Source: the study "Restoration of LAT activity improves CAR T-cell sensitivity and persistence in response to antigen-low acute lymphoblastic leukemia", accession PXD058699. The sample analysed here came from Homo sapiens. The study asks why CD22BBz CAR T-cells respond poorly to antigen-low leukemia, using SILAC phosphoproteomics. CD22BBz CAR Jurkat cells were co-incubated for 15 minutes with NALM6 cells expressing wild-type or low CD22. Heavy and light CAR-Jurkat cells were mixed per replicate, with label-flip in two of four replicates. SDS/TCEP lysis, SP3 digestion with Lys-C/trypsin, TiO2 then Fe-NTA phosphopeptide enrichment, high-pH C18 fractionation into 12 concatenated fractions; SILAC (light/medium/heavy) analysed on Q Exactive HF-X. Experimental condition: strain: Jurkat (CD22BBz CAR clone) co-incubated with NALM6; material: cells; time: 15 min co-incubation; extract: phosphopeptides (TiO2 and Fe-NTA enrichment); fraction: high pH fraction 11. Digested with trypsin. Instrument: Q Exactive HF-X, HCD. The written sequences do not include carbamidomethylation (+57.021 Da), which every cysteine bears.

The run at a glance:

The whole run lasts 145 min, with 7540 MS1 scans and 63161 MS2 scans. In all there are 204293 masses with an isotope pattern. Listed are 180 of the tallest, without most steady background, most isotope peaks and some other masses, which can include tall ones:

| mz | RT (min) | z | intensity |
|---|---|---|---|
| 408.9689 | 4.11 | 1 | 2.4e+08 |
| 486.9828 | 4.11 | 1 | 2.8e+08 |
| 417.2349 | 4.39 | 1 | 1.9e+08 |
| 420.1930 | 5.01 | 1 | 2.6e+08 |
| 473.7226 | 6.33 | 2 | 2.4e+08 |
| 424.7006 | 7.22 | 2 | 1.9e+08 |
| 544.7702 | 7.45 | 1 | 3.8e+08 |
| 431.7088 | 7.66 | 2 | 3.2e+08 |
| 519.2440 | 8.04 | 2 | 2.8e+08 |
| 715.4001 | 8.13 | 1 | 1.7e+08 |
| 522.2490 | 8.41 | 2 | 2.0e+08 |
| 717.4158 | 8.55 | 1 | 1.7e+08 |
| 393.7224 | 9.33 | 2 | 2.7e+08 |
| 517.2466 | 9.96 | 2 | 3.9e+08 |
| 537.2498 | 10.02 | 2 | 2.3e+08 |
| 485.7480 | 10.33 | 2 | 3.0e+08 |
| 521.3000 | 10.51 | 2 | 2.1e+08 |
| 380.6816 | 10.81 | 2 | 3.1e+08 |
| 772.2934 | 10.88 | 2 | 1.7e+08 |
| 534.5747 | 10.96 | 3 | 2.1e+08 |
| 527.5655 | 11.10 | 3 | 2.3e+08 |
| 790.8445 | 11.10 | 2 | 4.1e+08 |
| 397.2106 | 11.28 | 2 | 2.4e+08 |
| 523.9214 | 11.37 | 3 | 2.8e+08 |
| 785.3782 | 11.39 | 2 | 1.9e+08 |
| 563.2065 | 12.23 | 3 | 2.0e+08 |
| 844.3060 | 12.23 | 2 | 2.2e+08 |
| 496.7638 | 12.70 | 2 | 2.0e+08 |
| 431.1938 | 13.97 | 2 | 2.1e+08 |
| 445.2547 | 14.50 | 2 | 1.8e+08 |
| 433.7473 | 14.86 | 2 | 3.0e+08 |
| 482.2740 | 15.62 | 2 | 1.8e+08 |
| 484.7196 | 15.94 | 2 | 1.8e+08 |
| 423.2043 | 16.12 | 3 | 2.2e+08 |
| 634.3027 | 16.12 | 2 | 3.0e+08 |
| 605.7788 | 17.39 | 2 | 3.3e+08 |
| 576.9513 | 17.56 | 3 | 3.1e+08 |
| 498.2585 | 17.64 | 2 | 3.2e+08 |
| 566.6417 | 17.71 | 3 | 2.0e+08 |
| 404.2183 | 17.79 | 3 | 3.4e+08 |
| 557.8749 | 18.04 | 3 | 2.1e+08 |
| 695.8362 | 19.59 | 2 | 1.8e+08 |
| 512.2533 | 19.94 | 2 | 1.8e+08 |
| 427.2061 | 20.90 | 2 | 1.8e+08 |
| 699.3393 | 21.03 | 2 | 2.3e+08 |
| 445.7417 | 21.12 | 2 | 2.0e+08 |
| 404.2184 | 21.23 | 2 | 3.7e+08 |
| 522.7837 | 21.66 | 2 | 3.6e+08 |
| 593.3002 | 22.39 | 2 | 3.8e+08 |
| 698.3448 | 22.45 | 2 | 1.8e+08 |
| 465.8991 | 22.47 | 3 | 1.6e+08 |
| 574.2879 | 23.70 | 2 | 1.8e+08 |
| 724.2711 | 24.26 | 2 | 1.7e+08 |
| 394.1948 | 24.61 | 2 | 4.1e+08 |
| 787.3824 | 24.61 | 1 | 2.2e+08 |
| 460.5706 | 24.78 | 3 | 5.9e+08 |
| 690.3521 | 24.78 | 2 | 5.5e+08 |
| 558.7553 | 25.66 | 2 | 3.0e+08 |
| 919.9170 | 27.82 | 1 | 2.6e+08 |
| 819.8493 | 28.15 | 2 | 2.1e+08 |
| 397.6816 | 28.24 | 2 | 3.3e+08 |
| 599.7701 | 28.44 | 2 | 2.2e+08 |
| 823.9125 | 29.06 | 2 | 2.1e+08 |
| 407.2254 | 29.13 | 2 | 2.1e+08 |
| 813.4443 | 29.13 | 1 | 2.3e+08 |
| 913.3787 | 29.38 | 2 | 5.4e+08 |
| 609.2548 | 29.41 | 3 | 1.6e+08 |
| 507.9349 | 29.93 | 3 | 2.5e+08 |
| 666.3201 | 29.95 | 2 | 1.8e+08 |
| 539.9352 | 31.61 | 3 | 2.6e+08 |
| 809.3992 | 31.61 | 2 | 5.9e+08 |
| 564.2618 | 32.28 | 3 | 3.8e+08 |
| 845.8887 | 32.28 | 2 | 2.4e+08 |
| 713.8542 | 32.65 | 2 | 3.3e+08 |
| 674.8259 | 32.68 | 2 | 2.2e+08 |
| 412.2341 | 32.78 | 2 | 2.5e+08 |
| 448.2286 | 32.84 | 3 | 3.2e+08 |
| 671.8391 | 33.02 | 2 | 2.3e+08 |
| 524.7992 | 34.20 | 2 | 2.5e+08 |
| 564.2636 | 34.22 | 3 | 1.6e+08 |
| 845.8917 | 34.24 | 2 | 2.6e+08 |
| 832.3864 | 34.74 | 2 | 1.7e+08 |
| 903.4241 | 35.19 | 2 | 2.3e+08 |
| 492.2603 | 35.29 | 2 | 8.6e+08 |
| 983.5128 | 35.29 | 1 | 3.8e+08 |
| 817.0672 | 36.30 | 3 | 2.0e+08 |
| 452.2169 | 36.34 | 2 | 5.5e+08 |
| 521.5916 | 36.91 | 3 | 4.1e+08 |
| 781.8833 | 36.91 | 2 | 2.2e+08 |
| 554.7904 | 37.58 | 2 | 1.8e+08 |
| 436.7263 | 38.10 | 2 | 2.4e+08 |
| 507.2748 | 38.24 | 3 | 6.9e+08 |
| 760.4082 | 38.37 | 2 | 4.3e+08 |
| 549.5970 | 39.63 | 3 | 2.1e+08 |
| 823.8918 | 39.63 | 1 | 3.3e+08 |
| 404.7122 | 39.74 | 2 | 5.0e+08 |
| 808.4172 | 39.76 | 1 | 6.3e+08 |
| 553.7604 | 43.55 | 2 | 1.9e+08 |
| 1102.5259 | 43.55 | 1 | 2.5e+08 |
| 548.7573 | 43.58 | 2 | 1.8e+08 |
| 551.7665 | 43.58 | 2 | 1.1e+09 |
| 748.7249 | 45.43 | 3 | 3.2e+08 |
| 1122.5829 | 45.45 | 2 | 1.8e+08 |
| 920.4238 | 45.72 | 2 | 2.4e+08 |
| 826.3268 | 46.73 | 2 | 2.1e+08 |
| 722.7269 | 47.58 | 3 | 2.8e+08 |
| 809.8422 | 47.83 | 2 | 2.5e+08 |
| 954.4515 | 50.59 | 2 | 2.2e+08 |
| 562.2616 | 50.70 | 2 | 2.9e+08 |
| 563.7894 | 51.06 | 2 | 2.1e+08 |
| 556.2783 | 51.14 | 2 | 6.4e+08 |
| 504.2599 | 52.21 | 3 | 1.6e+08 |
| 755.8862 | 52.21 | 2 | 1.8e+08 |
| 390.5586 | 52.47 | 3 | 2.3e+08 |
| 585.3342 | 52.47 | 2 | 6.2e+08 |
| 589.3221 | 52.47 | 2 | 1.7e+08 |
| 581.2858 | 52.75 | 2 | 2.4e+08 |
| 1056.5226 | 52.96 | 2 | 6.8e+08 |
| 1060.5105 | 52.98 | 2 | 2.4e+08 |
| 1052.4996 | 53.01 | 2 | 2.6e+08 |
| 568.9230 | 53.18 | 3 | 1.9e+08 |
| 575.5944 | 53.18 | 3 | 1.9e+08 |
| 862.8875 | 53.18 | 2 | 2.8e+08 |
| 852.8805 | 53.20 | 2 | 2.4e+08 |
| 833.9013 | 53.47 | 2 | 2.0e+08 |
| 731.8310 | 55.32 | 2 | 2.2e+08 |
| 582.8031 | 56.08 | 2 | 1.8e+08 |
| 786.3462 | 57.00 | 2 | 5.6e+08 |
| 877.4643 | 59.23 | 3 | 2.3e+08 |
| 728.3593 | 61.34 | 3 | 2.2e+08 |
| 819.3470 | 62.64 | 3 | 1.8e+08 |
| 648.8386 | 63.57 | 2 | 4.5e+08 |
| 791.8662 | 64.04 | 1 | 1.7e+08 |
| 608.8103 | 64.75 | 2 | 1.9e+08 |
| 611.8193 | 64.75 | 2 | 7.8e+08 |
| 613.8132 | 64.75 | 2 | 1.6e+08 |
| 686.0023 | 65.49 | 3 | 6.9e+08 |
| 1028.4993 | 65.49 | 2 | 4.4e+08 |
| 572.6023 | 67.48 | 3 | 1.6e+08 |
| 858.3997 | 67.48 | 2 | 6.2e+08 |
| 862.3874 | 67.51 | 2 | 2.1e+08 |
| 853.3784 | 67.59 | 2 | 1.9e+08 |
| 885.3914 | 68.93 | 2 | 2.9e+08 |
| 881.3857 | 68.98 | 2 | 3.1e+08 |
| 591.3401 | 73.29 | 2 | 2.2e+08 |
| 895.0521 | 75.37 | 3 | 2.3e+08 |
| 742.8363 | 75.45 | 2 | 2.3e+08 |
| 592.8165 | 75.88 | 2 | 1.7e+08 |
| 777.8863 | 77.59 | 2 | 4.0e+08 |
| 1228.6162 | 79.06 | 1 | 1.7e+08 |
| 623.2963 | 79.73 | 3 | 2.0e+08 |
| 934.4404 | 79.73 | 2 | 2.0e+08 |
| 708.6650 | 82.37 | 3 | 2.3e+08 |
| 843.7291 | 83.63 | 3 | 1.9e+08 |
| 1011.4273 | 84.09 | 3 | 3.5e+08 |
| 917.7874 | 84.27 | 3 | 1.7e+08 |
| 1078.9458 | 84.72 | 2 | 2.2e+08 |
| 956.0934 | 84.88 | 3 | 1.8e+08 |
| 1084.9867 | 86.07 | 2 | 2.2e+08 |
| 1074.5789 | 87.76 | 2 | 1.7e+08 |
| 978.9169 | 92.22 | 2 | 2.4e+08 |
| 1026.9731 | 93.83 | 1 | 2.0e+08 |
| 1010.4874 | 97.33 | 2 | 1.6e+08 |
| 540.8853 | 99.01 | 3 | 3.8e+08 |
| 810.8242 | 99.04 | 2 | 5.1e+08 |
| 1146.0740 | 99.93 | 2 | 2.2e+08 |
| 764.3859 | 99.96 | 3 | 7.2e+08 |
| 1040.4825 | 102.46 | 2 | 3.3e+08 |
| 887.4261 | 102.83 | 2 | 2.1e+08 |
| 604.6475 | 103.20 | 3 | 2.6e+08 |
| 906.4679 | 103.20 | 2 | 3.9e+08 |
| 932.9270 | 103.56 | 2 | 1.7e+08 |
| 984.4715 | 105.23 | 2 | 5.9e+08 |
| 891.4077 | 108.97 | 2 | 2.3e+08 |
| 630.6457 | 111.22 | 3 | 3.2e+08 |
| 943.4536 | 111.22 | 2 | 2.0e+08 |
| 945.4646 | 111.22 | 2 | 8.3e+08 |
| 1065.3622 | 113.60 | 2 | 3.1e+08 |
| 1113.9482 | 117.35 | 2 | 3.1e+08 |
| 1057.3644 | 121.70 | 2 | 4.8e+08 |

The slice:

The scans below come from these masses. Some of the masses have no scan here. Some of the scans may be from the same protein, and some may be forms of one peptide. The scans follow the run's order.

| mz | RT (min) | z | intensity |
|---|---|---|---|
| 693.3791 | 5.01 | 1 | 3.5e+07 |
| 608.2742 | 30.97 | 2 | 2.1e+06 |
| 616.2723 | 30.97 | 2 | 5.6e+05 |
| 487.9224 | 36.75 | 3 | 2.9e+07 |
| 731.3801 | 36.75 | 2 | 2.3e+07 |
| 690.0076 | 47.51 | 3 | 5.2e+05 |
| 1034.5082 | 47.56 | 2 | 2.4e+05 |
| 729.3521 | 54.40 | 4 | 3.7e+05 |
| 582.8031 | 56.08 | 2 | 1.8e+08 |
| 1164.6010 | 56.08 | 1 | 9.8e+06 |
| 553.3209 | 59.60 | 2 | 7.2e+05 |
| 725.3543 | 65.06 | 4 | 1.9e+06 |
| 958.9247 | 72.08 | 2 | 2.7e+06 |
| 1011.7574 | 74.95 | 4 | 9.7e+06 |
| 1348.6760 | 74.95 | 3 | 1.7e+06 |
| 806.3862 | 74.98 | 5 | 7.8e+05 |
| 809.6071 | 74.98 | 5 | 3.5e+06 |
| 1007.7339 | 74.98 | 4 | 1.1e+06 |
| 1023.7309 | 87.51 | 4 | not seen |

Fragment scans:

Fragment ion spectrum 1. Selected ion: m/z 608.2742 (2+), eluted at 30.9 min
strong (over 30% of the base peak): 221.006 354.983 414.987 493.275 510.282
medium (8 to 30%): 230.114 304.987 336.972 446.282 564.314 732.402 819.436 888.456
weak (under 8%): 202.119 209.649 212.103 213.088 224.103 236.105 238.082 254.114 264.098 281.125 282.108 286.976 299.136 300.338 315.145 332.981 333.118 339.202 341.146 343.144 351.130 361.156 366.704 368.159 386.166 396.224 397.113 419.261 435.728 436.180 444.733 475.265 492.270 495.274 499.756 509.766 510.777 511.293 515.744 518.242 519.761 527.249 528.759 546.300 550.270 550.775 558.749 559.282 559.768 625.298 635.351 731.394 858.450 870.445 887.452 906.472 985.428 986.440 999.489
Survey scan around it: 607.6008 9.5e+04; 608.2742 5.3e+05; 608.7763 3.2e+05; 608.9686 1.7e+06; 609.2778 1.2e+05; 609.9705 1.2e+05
Call: TQS(ph)SPAAPGGMK(+4)
Confidence: near certain, 99%
Other candidates: none found
Protein: Histone deacetylase 5 (HDAC5, Q9UQL6)
Explained peaks: 202.119 a2 | 212.103 b2-18 | 213.088 b2-17 | 230.114 b2 | 299.136 b3-98 | 339.202 y3 | 343.144 internal PGGM | 366.704 y8^2 | 386.166 b4-98 | 396.224 y4 | 397.113 b3 | 444.733 y10-98^2 | 493.275 y5 | 559.282 p-98^2 | 564.314 y6 | 625.298 b7-98 | 635.351 y7 | 732.402 y8 | 819.436 y9 | 888.456 y10-98 | 986.440 y10

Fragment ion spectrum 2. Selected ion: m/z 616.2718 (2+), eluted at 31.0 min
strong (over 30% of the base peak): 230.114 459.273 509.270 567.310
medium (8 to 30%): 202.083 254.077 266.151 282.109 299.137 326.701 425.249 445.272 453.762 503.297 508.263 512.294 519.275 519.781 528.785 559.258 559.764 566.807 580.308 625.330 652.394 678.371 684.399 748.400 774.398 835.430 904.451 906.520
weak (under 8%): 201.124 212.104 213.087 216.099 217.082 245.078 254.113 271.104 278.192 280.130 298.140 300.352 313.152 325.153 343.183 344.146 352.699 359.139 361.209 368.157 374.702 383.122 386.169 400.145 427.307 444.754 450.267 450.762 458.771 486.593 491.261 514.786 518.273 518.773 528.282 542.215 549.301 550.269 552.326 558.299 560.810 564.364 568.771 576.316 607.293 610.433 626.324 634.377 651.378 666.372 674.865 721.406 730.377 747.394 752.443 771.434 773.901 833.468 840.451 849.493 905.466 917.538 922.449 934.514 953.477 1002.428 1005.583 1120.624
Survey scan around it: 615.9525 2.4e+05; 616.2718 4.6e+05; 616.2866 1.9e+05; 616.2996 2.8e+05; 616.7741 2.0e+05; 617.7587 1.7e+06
Compared with scan 1, this peptide measures about 16.00 Da heavier. The peaks in common include that scan's b2. Moved by the same mass, divided by the ion's charge: that scan's y5 to 509.270, y6 to 580.308, y8 to 748.400, y8^2 to 374.702, y9 to 835.430.
Call: TQS(ph)SPAAPGGM(ox)K(+4)
Confidence: very likely, 85%
Other candidates: none found
Protein: Histone deacetylase 5 (HDAC5, Q9UQL6)
Explained peaks: 212.104 b2-18 | 213.087 b2-17 | 230.114 b2 | 299.137 b3-98 | 374.702 y8^2 | 386.169 b4-98 | 445.272 y5-64 | 509.270 y5 | 580.308 y6 | 684.399 y8-64 | 748.400 y8 | 771.434 y9-64 | 835.430 y9 | 904.451 y10-98 | 1002.428 y10

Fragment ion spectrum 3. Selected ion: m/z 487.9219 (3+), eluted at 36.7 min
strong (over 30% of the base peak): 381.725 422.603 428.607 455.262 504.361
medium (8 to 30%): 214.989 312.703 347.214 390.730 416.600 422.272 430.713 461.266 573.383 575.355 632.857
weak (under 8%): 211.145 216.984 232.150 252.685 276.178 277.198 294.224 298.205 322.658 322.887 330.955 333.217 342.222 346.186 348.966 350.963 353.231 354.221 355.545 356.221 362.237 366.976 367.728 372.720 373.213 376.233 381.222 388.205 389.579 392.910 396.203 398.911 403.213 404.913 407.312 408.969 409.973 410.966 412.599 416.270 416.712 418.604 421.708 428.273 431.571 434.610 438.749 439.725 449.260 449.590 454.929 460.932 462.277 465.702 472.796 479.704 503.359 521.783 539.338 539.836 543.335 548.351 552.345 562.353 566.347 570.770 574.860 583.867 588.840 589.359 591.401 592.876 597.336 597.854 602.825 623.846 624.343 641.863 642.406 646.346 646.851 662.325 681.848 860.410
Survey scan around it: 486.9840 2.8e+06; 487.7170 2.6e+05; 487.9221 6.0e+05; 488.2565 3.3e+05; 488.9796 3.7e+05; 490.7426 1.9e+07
Call: VAER(+6)R(+6)S(ph)S(ph)PLLR(+6)
Confidence: near certain, 99%
Other candidates: none found
Protein: Histone deacetylase 5 (HDAC5, Q9UQL6) (or a close relative)
Explained peaks: 252.685 y4^2 | 277.198 y2-17 | 294.224 y2 | 312.703 b5^2 | 347.214 b6-98^2 | 388.205 y8^3 | 396.203 b6^2 | 407.312 y3 | 430.713 b7-98^2 | 455.262 p-98^3 | 462.277 b4 | 479.704 b7^2 | 504.361 y4 | 573.383 y5-98 | 597.336 y9-98^2 | 632.857 y10-98^2 | 681.848 y10^2

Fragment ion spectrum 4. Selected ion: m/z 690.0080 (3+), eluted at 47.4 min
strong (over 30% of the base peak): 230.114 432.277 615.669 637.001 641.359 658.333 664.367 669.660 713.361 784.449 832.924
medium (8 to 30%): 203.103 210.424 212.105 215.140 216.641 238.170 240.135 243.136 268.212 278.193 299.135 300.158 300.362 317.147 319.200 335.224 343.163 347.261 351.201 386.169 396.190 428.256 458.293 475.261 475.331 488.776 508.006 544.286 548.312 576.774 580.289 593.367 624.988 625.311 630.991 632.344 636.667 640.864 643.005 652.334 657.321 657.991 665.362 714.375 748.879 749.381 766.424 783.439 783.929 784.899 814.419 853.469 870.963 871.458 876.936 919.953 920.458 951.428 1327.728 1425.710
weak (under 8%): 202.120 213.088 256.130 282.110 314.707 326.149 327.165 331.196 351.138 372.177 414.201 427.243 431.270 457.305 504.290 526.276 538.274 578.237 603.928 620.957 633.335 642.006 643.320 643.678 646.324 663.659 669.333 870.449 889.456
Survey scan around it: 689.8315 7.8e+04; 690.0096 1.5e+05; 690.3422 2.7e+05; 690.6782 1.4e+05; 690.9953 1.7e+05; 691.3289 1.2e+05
Call: TQSSPAAPGGMK(+4)S(ph)PPDQPVK(+4)
Confidence: very likely, 90%
Other candidates: none found
Protein: Histone deacetylase 5 (HDAC5, Q9UQL6)
Explained peaks: 202.120 a2 | 212.105 b2-18 | 213.088 b2-17 | 230.114 b2 | 240.135 internal PAA | 256.130 internal SPA | 299.135 b3-18 | 317.147 b3 | 343.163 internal SSPA | 347.261 y3 | 386.169 b4-18 | 427.243 y8-98^2 | 457.305 y4-18 | 458.293 y4-17 | 664.367 y13-98^2 | 713.361 y13^2 | 748.879 y14^2 | 749.381 y14^2+i | 783.929 y16-98^2 | 784.449 y7 | 832.924 y16^2 | 853.469 y8-98 | 870.963 y18-98^2 | 871.458 y18-98^2+i | 919.953 y18^2 | 920.458 y18^2+i | 1327.728 y13-98 | 1425.710 y13

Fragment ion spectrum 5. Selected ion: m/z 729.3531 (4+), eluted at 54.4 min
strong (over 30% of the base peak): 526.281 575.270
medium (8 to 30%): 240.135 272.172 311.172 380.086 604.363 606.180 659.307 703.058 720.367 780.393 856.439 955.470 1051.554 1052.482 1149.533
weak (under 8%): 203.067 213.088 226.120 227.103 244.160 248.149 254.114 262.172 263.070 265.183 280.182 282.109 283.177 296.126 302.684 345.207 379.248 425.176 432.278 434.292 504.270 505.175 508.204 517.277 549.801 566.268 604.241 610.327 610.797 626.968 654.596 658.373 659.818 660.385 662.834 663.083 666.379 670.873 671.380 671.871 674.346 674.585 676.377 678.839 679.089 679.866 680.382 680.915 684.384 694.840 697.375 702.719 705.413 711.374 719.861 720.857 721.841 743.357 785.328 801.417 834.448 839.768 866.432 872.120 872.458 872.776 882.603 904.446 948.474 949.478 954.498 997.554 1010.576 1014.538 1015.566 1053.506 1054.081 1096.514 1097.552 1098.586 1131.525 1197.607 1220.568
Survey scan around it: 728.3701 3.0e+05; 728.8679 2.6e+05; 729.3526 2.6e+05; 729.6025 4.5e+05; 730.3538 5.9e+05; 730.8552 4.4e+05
Call: DSPDS(ph)PEPPNK(+4)K(+4)PLVEM(ox)DETPQVEK(+4)
Confidence: likely, 65%
Other candidates: DS(ph)PDSPEPPNK(+4)K(+4)PLVEM(ox)DETPQVEK(+4) - long shot, 20%
Same sequence; the site is what is uncertain.
Protein: Integrator complex subunit 13 (INTS13, Q9NVM9)
Explained peaks for the leading candidate: 203.067 b2 | 262.172 y2-18 | 280.182 y2 | 282.109 b3-18 | 302.684 y5^2 | 379.248 y3 | 604.363 y5 | 678.839 y23^4 | 679.089 y23^4+i | 703.058 y18^3 | 705.413 y6 | 834.448 y7 | 949.478 y8 | 1054.081 y18^2 | 1096.514 y9

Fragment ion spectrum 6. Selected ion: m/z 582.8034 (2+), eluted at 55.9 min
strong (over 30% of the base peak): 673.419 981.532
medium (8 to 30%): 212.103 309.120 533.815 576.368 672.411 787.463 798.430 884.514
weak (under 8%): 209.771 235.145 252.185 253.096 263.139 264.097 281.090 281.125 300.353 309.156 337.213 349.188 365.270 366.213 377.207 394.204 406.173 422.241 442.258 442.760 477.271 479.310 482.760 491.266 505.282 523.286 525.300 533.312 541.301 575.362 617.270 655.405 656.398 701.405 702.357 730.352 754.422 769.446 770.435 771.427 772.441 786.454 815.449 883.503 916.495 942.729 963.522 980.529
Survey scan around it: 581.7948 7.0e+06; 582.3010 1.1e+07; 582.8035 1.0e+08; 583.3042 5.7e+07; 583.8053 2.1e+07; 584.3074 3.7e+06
Call: LS(ph)PNPPNLTK(+4)
Confidence: near certain, 99%
Other candidates: none found
Protein: SWI/SNF-related matrix-associated actin-dependent regulator of chromatin subfamily A member 4 (SMARCA4, P51532)
Explained peaks: 212.103 internal PN | 252.185 y2 | 253.096 a2 | 281.090 b2 | 309.156 internal PNP | 337.213 y6^2 | 365.270 y3 | 394.204 b4-98 | 422.241 internal PPNL | 442.760 y8^2 | 477.271 y9-98^2 | 479.310 y4 | 491.266 b5-98 | 523.286 internal PPNLT | 533.815 p-98^2 | 576.368 y5 | 655.405 y6-18 | 656.398 y6-17 | 673.419 y6 | 702.357 b7-98 | 769.446 y7-18 | 770.435 y7-17 | 787.463 y7 | 815.449 b8-98 | 884.514 y8 | 916.495 b9-98

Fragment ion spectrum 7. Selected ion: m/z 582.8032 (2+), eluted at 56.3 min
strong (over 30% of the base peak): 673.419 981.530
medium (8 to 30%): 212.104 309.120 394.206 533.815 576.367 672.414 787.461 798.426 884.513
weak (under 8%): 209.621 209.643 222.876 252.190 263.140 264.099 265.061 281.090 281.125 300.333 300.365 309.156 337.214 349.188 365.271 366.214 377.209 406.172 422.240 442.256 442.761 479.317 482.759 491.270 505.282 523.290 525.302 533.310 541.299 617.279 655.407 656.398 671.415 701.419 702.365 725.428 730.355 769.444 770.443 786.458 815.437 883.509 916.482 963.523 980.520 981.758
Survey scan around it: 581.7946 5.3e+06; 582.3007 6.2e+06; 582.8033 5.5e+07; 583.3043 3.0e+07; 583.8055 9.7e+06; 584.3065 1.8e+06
The same precursor as scan 6 and at about the same time. Recurring here: scan 6's y3, y4, y5, y6, y6^2, y7, y8 and y8^2.
Call: LS(ph)PNPPNLTK(+4)
Confidence: near certain, 99%
Other candidates: none found
Protein: SWI/SNF-related matrix-associated actin-dependent regulator of chromatin subfamily A member 4 (SMARCA4, P51532)
Explained peaks: 212.104 internal PN | 252.190 y2 | 265.061 internal S(ph)P | 281.090 b2 | 309.156 internal PNP | 337.214 y6^2 | 365.271 y3 | 394.206 b4-98 | 422.240 internal PPNL | 442.761 y8^2 | 479.317 y4 | 523.290 internal PPNLT | 533.815 p-98^2 | 576.367 y5 | 655.407 y6-18 | 656.398 y6-17 | 673.419 y6 | 702.365 b7-98 | 770.443 y7-17 | 787.461 y7 | 815.437 b8-98 | 884.513 y8 | 916.482 b9-98

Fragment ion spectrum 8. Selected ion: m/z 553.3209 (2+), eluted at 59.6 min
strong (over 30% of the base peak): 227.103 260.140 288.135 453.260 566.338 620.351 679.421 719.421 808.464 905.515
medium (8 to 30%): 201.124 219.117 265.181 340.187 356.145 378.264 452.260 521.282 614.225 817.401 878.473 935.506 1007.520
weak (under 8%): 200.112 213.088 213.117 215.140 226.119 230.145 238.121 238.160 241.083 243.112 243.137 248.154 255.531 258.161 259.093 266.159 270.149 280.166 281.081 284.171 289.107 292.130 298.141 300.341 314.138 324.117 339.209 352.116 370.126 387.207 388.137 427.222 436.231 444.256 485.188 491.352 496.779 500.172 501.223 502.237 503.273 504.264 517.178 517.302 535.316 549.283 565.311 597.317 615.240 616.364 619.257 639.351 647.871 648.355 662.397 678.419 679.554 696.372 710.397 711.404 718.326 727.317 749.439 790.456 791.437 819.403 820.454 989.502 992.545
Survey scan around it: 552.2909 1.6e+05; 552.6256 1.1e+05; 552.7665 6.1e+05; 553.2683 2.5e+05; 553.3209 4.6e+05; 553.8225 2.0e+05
Call: LSPELLNTGR(+6)
Confidence: near certain, 99%
Other candidates: none found
Protein: Hexokinase-2 (HK2, P52789)
Explained peaks: 201.124 b2 | 238.160 y2 | 280.166 b3-18 | 314.138 internal SPE | 339.209 y3 | 340.187 internal PEL | 427.222 b4 | 436.231 y4-17 | 444.256 y8-18^2 | 496.779 y9^2 | 566.338 y5 | 662.397 y6-17 | 679.421 y6 | 790.456 y7-18 | 791.437 y7-17 | 808.464 y7 | 905.515 y8 | 992.545 y9

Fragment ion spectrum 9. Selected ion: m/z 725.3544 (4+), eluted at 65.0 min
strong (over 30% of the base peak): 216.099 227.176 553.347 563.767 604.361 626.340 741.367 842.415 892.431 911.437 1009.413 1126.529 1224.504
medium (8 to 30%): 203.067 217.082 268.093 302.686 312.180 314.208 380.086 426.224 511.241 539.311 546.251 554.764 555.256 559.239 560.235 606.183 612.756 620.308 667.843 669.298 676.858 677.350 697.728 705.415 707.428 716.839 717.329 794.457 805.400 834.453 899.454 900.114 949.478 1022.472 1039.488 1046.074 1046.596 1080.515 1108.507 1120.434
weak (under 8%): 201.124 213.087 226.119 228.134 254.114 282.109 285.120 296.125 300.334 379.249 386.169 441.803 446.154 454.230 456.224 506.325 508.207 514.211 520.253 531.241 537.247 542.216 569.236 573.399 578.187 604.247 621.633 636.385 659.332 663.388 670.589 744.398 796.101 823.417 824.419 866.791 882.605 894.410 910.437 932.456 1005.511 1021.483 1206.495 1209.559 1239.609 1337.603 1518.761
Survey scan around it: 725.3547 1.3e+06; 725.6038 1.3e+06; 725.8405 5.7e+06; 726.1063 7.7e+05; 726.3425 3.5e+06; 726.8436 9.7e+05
Call: DSPDS(ph)PEPPNK(+4)K(+4)PLVEMDETPQVEK(+4)
Confidence: likely, 80%
Other candidates: DS(ph)PDSPEPPNK(+4)K(+4)PLVEMDETPQVEK(+4) - long shot, 10%
Same sequence; the site is what is uncertain.
Protein: Integrator complex subunit 13 (INTS13, Q9NVM9)
Explained peaks for the leading candidate: 203.067 b2 | 282.109 b3-18 | 302.686 y5^2 | 379.249 y3 | 604.361 y5 | 697.728 y18^3 | 705.415 y6 | 834.453 y7 | 899.454 y23^3 | 932.456 y8-17 | 949.478 y8 | 1046.074 y18^2 | 1080.515 y9 | 1209.559 y10 | 1518.761 y13

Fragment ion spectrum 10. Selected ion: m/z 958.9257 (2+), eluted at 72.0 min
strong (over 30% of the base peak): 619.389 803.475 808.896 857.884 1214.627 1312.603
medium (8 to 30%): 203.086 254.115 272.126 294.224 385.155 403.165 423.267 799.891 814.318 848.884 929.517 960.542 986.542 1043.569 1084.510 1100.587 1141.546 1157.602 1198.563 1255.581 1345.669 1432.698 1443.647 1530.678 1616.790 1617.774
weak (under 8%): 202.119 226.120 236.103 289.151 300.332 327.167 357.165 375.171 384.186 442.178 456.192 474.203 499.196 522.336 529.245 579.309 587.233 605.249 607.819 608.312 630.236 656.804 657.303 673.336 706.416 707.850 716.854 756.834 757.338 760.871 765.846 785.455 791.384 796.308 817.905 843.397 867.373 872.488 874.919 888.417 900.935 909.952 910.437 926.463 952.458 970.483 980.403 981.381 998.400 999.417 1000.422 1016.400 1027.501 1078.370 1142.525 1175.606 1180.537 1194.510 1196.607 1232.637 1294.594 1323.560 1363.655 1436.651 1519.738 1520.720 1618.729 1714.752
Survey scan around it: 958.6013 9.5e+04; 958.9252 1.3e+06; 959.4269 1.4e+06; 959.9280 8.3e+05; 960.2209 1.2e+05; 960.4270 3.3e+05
Call: AMPSSMGGGGGGS(ph)PSPVELR(+6)
Confidence: near certain, 99%
Other candidates: none found
Protein: Histone deacetylase 5 (HDAC5, Q9UQL6)
Explained peaks: 203.086 b2 | 254.115 internal PSS-18 | 272.126 internal PSS | 294.224 y2 | 403.165 internal MPSS | 423.267 y3 | 456.192 b5-18 | 474.203 b5 | 522.336 y4 | 579.309 y13-98^2 | 587.233 b6-18 | 605.249 b6 | 607.819 y14-98^2 | 619.389 y5 | 656.804 y14^2 | 657.303 y14^2+i | 673.336 y15-98^2 | 706.416 y6 | 716.854 y16-98^2 | 756.834 y16-18^2 | 757.338 y16-17^2 | 765.846 y16^2 | 785.455 y7-18 | 803.475 y7 | 808.896 y18-98^2 | 848.884 y18-18^2 | 857.884 y18^2 | 872.488 y8-98 | 929.517 y9-98 | 952.458 y8-18 | 970.483 y8 | 986.542 y10-98 | 1016.400 b13-98 | 1027.501 y9 | 1043.569 y11-98 | 1084.510 y10 | 1100.587 y12-98 | 1141.546 y11 | 1157.602 y13-98 | 1180.537 y12-18 | 1198.563 y12 | 1214.627 y14-98 | 1255.581 y13 | 1294.594 y14-18 | 1312.603 y14 | 1345.669 y15-98 | 1432.698 y16-98 | 1443.647 y15 | 1519.738 y17-98 | 1530.678 y16 | 1616.790 y18-98 | 1714.752 y18

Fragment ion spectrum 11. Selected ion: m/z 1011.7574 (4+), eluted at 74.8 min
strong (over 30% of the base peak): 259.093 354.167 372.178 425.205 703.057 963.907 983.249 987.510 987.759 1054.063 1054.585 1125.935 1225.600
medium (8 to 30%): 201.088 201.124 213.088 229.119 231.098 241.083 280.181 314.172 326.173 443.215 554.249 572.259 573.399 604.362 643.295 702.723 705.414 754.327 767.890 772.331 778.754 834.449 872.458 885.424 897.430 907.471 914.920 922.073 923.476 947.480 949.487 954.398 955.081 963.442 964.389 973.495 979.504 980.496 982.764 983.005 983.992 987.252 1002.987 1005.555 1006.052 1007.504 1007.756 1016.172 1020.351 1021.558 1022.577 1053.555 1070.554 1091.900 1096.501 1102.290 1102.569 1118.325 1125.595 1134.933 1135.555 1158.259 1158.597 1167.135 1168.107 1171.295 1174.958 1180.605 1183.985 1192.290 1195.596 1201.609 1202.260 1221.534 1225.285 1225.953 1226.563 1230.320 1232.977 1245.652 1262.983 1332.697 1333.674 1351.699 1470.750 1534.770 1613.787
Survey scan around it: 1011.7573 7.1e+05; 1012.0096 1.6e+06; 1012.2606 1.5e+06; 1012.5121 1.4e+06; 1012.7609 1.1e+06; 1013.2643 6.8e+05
Call: EELAEAEIIK(+4)DSPDS(ph)PEPPNK(+4)K(+4)PLVEM(ox)DETPQVEK(+4)
Confidence: likely, 70%
Other candidates: EELAEAEIIK(+4)DS(ph)PDSPEPPNK(+4)K(+4)PLVEM(ox)DETPQVEK(+4) - long shot, 25%
Same sequence; the site is what is uncertain.
Protein: Integrator complex subunit 13 (INTS13, Q9NVM9)
Explained peaks for the leading candidate: 201.088 internal AE | 201.124 internal VE-28 | 213.088 internal PD | 229.119 internal VE | 231.098 a2 | 241.083 b2-18 | 259.093 b2 | 280.181 y2 | 314.172 internal ELA | 354.167 b3-18 | 372.178 b3 | 425.205 b4-18 | 443.215 b4 | 554.249 b5-18 | 572.259 b5 | 573.399 internal PPNK(+4)K(+4) | 604.362 y5 | 643.295 b6 | 703.057 y18^3 | 705.414 y6 | 754.327 b7-18 | 767.890 y13^2 | 772.331 b7 | 834.449 y7 | 885.424 b8 | 907.471 b24^3 | 949.487 y8 | 979.504 y34^4 | 980.496 b9-18 | 987.252 p-98^4 | 987.510 p-98^4+i | 987.759 p-98^4+2i | 1005.555 y17^2 | 1006.052 y17^2+i | 1007.504 p-17^4 | 1007.756 p-17^4+i | 1016.172 y26^3 | 1096.501 y9 | 1158.259 y30^3 | 1158.597 y30^3+i | 1167.135 y20^2 | 1245.652 b11 | 1332.697 b12 | 1351.699 b24-18^2 | 1534.770 y13 | 1613.787 b15-98

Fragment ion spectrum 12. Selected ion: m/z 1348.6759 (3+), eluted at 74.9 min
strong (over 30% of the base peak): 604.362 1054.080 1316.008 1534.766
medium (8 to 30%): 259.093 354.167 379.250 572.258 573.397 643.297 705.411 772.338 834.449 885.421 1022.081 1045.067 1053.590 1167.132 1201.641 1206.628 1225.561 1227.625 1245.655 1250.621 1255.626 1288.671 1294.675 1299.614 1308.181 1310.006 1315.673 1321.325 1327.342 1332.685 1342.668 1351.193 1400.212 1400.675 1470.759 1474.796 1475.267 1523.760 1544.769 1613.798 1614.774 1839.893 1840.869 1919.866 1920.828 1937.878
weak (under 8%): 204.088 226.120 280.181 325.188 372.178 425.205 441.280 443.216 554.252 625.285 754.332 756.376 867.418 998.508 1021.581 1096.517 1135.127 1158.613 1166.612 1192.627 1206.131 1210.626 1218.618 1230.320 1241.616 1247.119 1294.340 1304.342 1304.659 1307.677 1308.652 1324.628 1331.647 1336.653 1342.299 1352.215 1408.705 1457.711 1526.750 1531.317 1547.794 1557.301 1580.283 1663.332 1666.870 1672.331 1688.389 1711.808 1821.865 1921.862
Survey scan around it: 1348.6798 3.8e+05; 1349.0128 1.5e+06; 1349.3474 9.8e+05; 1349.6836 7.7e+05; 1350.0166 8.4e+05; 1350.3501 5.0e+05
Call: EELAEAEIIK(+4)DSPDS(ph)PEPPNK(+4)K(+4)PLVEM(ox)DETPQVEK(+4)
Confidence: near certain, 99%
Other candidates: none found
Protein: Integrator complex subunit 13 (INTS13, Q9NVM9)
Explained peaks: 226.120 internal PQ | 259.093 b2 | 280.181 y2 | 325.188 internal PQV | 354.167 b3-18 | 372.178 b3 | 379.250 y3 | 425.205 b4-18 | 441.280 internal PPNK(+4) | 443.216 b4 | 554.252 b5-18 | 572.258 b5 | 573.397 internal PPNK(+4)K(+4) | 604.362 y5 | 625.285 b6-18 | 643.297 b6 | 705.411 y6 | 754.332 b7-18 | 772.338 b7 | 834.449 y7 | 867.418 b8-18 | 885.421 b8 | 998.508 b9 | 1022.081 y18-64^2 | 1045.067 y18-18^2 | 1054.080 y18^2 | 1096.517 y9 | 1135.127 y20-64^2 | 1158.613 y20-17^2 | 1167.132 y20^2 | 1201.641 y21-98^2 | 1225.561 y10 | 1241.616 y21-18^2 | 1245.655 b11 | 1247.119 b22-17^2 | 1250.621 y21^2 | 1255.626 b22^2 | 1307.677 y23-98^2 | 1308.181 y23-98^2+i | 1316.008 p-98^3 | 1324.628 y11 | 1327.342 p-64^3 | 1332.685 b12 | 1342.668 p-18^3 | 1351.193 y24-98^2 | 1408.705 y25-98^2 | 1457.711 y25^2 | 1470.759 y13-64 | 1523.760 y26^2 | 1526.750 b14-18 | 1531.317 y27-98^2 | 1534.766 y13 | 1544.769 b14 | 1613.798 b15-98 | 1839.893 b17-98 | 1919.866 b17-18 | 1920.828 b17-17 | 1937.878 b17

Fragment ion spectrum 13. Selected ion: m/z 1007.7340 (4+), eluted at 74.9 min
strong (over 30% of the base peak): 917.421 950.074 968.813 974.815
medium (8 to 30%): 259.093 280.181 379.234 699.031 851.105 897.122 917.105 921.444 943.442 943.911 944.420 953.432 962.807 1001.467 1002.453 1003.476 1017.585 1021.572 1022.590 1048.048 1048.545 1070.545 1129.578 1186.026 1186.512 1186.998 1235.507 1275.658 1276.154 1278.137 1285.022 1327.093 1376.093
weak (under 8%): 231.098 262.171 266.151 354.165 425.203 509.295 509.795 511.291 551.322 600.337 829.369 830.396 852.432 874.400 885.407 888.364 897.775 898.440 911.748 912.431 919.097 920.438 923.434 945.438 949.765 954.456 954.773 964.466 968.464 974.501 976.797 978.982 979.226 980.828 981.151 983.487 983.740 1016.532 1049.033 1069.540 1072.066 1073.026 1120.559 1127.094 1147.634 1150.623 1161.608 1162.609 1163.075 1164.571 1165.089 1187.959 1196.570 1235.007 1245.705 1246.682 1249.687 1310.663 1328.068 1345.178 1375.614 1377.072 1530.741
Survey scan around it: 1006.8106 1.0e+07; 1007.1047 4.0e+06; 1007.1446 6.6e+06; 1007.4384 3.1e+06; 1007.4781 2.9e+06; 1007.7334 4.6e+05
Call: EELAEAEIIKDS(ph)PDSPEPPNKKPLVEM(ox)DETPQVEK
Confidence: long shot, 30%
Other candidates: EELAEAEIIKDSPDS(ph)PEPPNKKPLVEM(ox)DETPQVEK - long shot, 30%
Same sequence; the site is what is uncertain.
Protein: Integrator complex subunit 13 (INTS13, Q9NVM9), if the peptide is right
Explained peaks for the leading candidate: 231.098 a2 | 259.093 b2 | 354.165 b3-18 | 425.203 b4-18 | 600.337 y5 | 699.031 y18^3 | 885.407 b8 | 1003.476 p-17^4 | 1048.048 y18^2 | 1048.545 y18^2+i | 1310.663 y23^2 | 1345.178 y24-98^2 | 1530.741 y13

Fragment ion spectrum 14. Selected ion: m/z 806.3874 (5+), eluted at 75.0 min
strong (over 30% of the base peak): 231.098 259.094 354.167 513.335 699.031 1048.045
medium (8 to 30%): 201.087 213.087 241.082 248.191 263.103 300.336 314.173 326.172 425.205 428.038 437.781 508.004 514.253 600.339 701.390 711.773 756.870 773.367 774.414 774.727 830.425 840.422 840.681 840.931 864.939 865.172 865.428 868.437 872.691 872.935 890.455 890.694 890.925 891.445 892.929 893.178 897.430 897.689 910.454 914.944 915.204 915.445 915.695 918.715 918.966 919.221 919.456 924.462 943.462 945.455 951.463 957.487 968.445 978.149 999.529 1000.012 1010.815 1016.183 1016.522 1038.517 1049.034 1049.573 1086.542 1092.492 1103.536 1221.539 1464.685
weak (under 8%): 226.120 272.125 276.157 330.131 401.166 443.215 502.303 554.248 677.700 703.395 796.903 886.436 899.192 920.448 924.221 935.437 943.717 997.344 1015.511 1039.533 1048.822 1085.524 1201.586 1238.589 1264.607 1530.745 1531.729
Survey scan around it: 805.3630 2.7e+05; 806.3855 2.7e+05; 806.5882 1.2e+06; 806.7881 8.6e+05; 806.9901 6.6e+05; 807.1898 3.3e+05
Call: EELAEAEIIKDS(ph)PDSPEPPNKKPLVEM(ox)DETPQVEK
Confidence: toss-up, 55%
Other candidates: EELAEAEIIKDSPDS(ph)PEPPNKKPLVEM(ox)DETPQVEK - long shot, 35%
Same sequence; the site is what is uncertain.
Protein: Integrator complex subunit 13 (INTS13, Q9NVM9)
Explained peaks for the leading candidate: 231.098 a2 | 241.082 b2-18 | 259.094 b2 | 272.125 internal AEA | 276.157 y2 | 314.173 internal ELA | 330.131 internal EAE | 354.167 b3-18 | 401.166 internal AEAE | 425.205 b4-18 | 443.215 b4 | 554.248 b5-18 | 600.339 y5 | 699.031 y18^3 | 701.390 y6 | 756.870 y13-18^2 | 830.425 y7 | 945.455 y8 | 999.529 y17^2 | 1010.815 y26^3 | 1039.533 y18-17^2 | 1048.045 y18^2 | 1092.492 y9 | 1221.539 y10 | 1530.745 y13

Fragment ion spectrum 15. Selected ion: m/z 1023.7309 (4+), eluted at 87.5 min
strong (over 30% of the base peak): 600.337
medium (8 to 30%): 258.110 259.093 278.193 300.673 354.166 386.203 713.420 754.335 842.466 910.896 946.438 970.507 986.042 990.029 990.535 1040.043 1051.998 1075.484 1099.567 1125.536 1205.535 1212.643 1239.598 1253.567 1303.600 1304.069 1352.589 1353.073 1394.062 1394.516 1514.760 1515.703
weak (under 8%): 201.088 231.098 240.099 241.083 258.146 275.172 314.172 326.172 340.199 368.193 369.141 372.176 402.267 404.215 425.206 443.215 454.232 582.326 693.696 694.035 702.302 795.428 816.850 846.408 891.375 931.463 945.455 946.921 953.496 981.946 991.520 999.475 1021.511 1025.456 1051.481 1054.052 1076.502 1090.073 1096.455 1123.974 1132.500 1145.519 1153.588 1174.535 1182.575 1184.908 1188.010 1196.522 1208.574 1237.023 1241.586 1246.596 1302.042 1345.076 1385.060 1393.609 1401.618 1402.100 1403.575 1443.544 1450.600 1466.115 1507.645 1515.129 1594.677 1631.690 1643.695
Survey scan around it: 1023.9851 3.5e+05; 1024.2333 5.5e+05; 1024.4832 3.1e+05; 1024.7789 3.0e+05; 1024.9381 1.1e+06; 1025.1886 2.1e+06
Compared with scan 12, this peptide measures about 47.89 Da heavier. Shared peaks include that scan's b2, b3 and b4.
Call: EELAEAEIIKDS(ph)PDS(ph)PEPPNKKPLVEMDETPQVEK
Confidence: very likely, 90%
Other candidates: none found
Protein: Integrator complex subunit 13 (INTS13, Q9NVM9)
Explained peaks: 231.098 a2 | 241.083 b2-18 | 258.146 y2-18 | 259.093 b2 | 300.673 y5^2 | 314.172 internal ELA | 340.199 internal PNK | 354.166 b3-18 | 372.176 b3 | 425.206 b4-18 | 443.215 b4 | 454.232 internal PQVE | 582.326 y5-18 | 600.337 y5 | 693.696 y18^3 | 694.035 y18^3+i | 754.335 b7-18 | 945.455 y8 | 991.520 y17^2 | 1040.043 y18^2 | 1076.502 y9 | 1205.535 y10 | 1514.760 y13

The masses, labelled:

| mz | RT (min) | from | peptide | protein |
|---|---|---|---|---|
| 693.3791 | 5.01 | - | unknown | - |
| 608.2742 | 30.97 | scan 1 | TQS(ph)SPAAPGGMK(+4) | HDAC5 |
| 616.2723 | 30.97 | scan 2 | TQS(ph)SPAAPGGM(ox)K(+4) | HDAC5 |
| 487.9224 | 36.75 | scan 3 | VAER(+6)R(+6)S(ph)S(ph)PLLR(+6) | HDAC5 (or a close relative) |
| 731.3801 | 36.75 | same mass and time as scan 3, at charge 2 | VAER(+6)R(+6)S(ph)S(ph)PLLR(+6) | HDAC5 (or a close relative) |
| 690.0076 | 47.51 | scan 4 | TQSSPAAPGGMK(+4)S(ph)PPDQPVK(+4) | HDAC5 |
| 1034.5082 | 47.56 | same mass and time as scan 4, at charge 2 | TQSSPAAPGGMK(+4)S(ph)PPDQPVK(+4) | HDAC5 |
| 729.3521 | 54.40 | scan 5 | DSPDS(ph)PEPPNK(+4)K(+4)PLVEM(ox)DETPQVEK(+4) (site uncertain) | INTS13 |
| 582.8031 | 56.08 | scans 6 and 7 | LS(ph)PNPPNLTK(+4) | SMARCA4 |
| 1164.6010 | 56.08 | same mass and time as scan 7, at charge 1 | LS(ph)PNPPNLTK(+4) | SMARCA4 |
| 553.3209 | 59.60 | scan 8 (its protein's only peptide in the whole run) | LSPELLNTGR(+6) | HK2 (rests on one peptide) |
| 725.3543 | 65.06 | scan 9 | DSPDS(ph)PEPPNK(+4)K(+4)PLVEMDETPQVEK(+4) (site uncertain) | INTS13 |
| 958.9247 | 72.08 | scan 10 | AMPSSMGGGGGGS(ph)PSPVELR(+6) | HDAC5 |
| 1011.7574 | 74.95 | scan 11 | EELAEAEIIK(+4)DSPDS(ph)PEPPNK(+4)K(+4)PLVEM(ox)DETPQVEK(+4) (site uncertain) | INTS13 |
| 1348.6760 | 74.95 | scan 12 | EELAEAEIIK(+4)DSPDS(ph)PEPPNK(+4)K(+4)PLVEM(ox)DETPQVEK(+4) | INTS13 |
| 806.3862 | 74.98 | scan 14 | EELAEAEIIKDS(ph)PDSPEPPNKKPLVEM(ox)DETPQVEK (site uncertain) | INTS13 |
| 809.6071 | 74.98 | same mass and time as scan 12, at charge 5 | EELAEAEIIK(+4)DSPDS(ph)PEPPNK(+4)K(+4)PLVEM(ox)DETPQVEK(+4) | INTS13 |
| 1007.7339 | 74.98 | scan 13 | EELAEAEIIKDS(ph)PDSPEPPNKKPLVEM(ox)DETPQVEK (only a guess) | INTS13, if the peptide is right |
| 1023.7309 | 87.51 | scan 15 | EELAEAEIIKDS(ph)PDS(ph)PEPPNKKPLVEMDETPQVEK | INTS13 |

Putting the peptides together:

- Scans 1, 2, 3, 4 and 10: 4 peptides of Histone deacetylase 5 (HDAC5, Q9UQL6). These scans cover residues 41-60, 273-283 and 659-678 of its 1122 residues. 1 of the peptides could also come from a close relative.
- Scans 5, 9, 11, 12, 14 and 15: 2 peptides of Integrator complex subunit 13 (INTS13, Q9NVM9). These scans cover residues 612-646 of its 706 residues. Scan 13 may belong here too.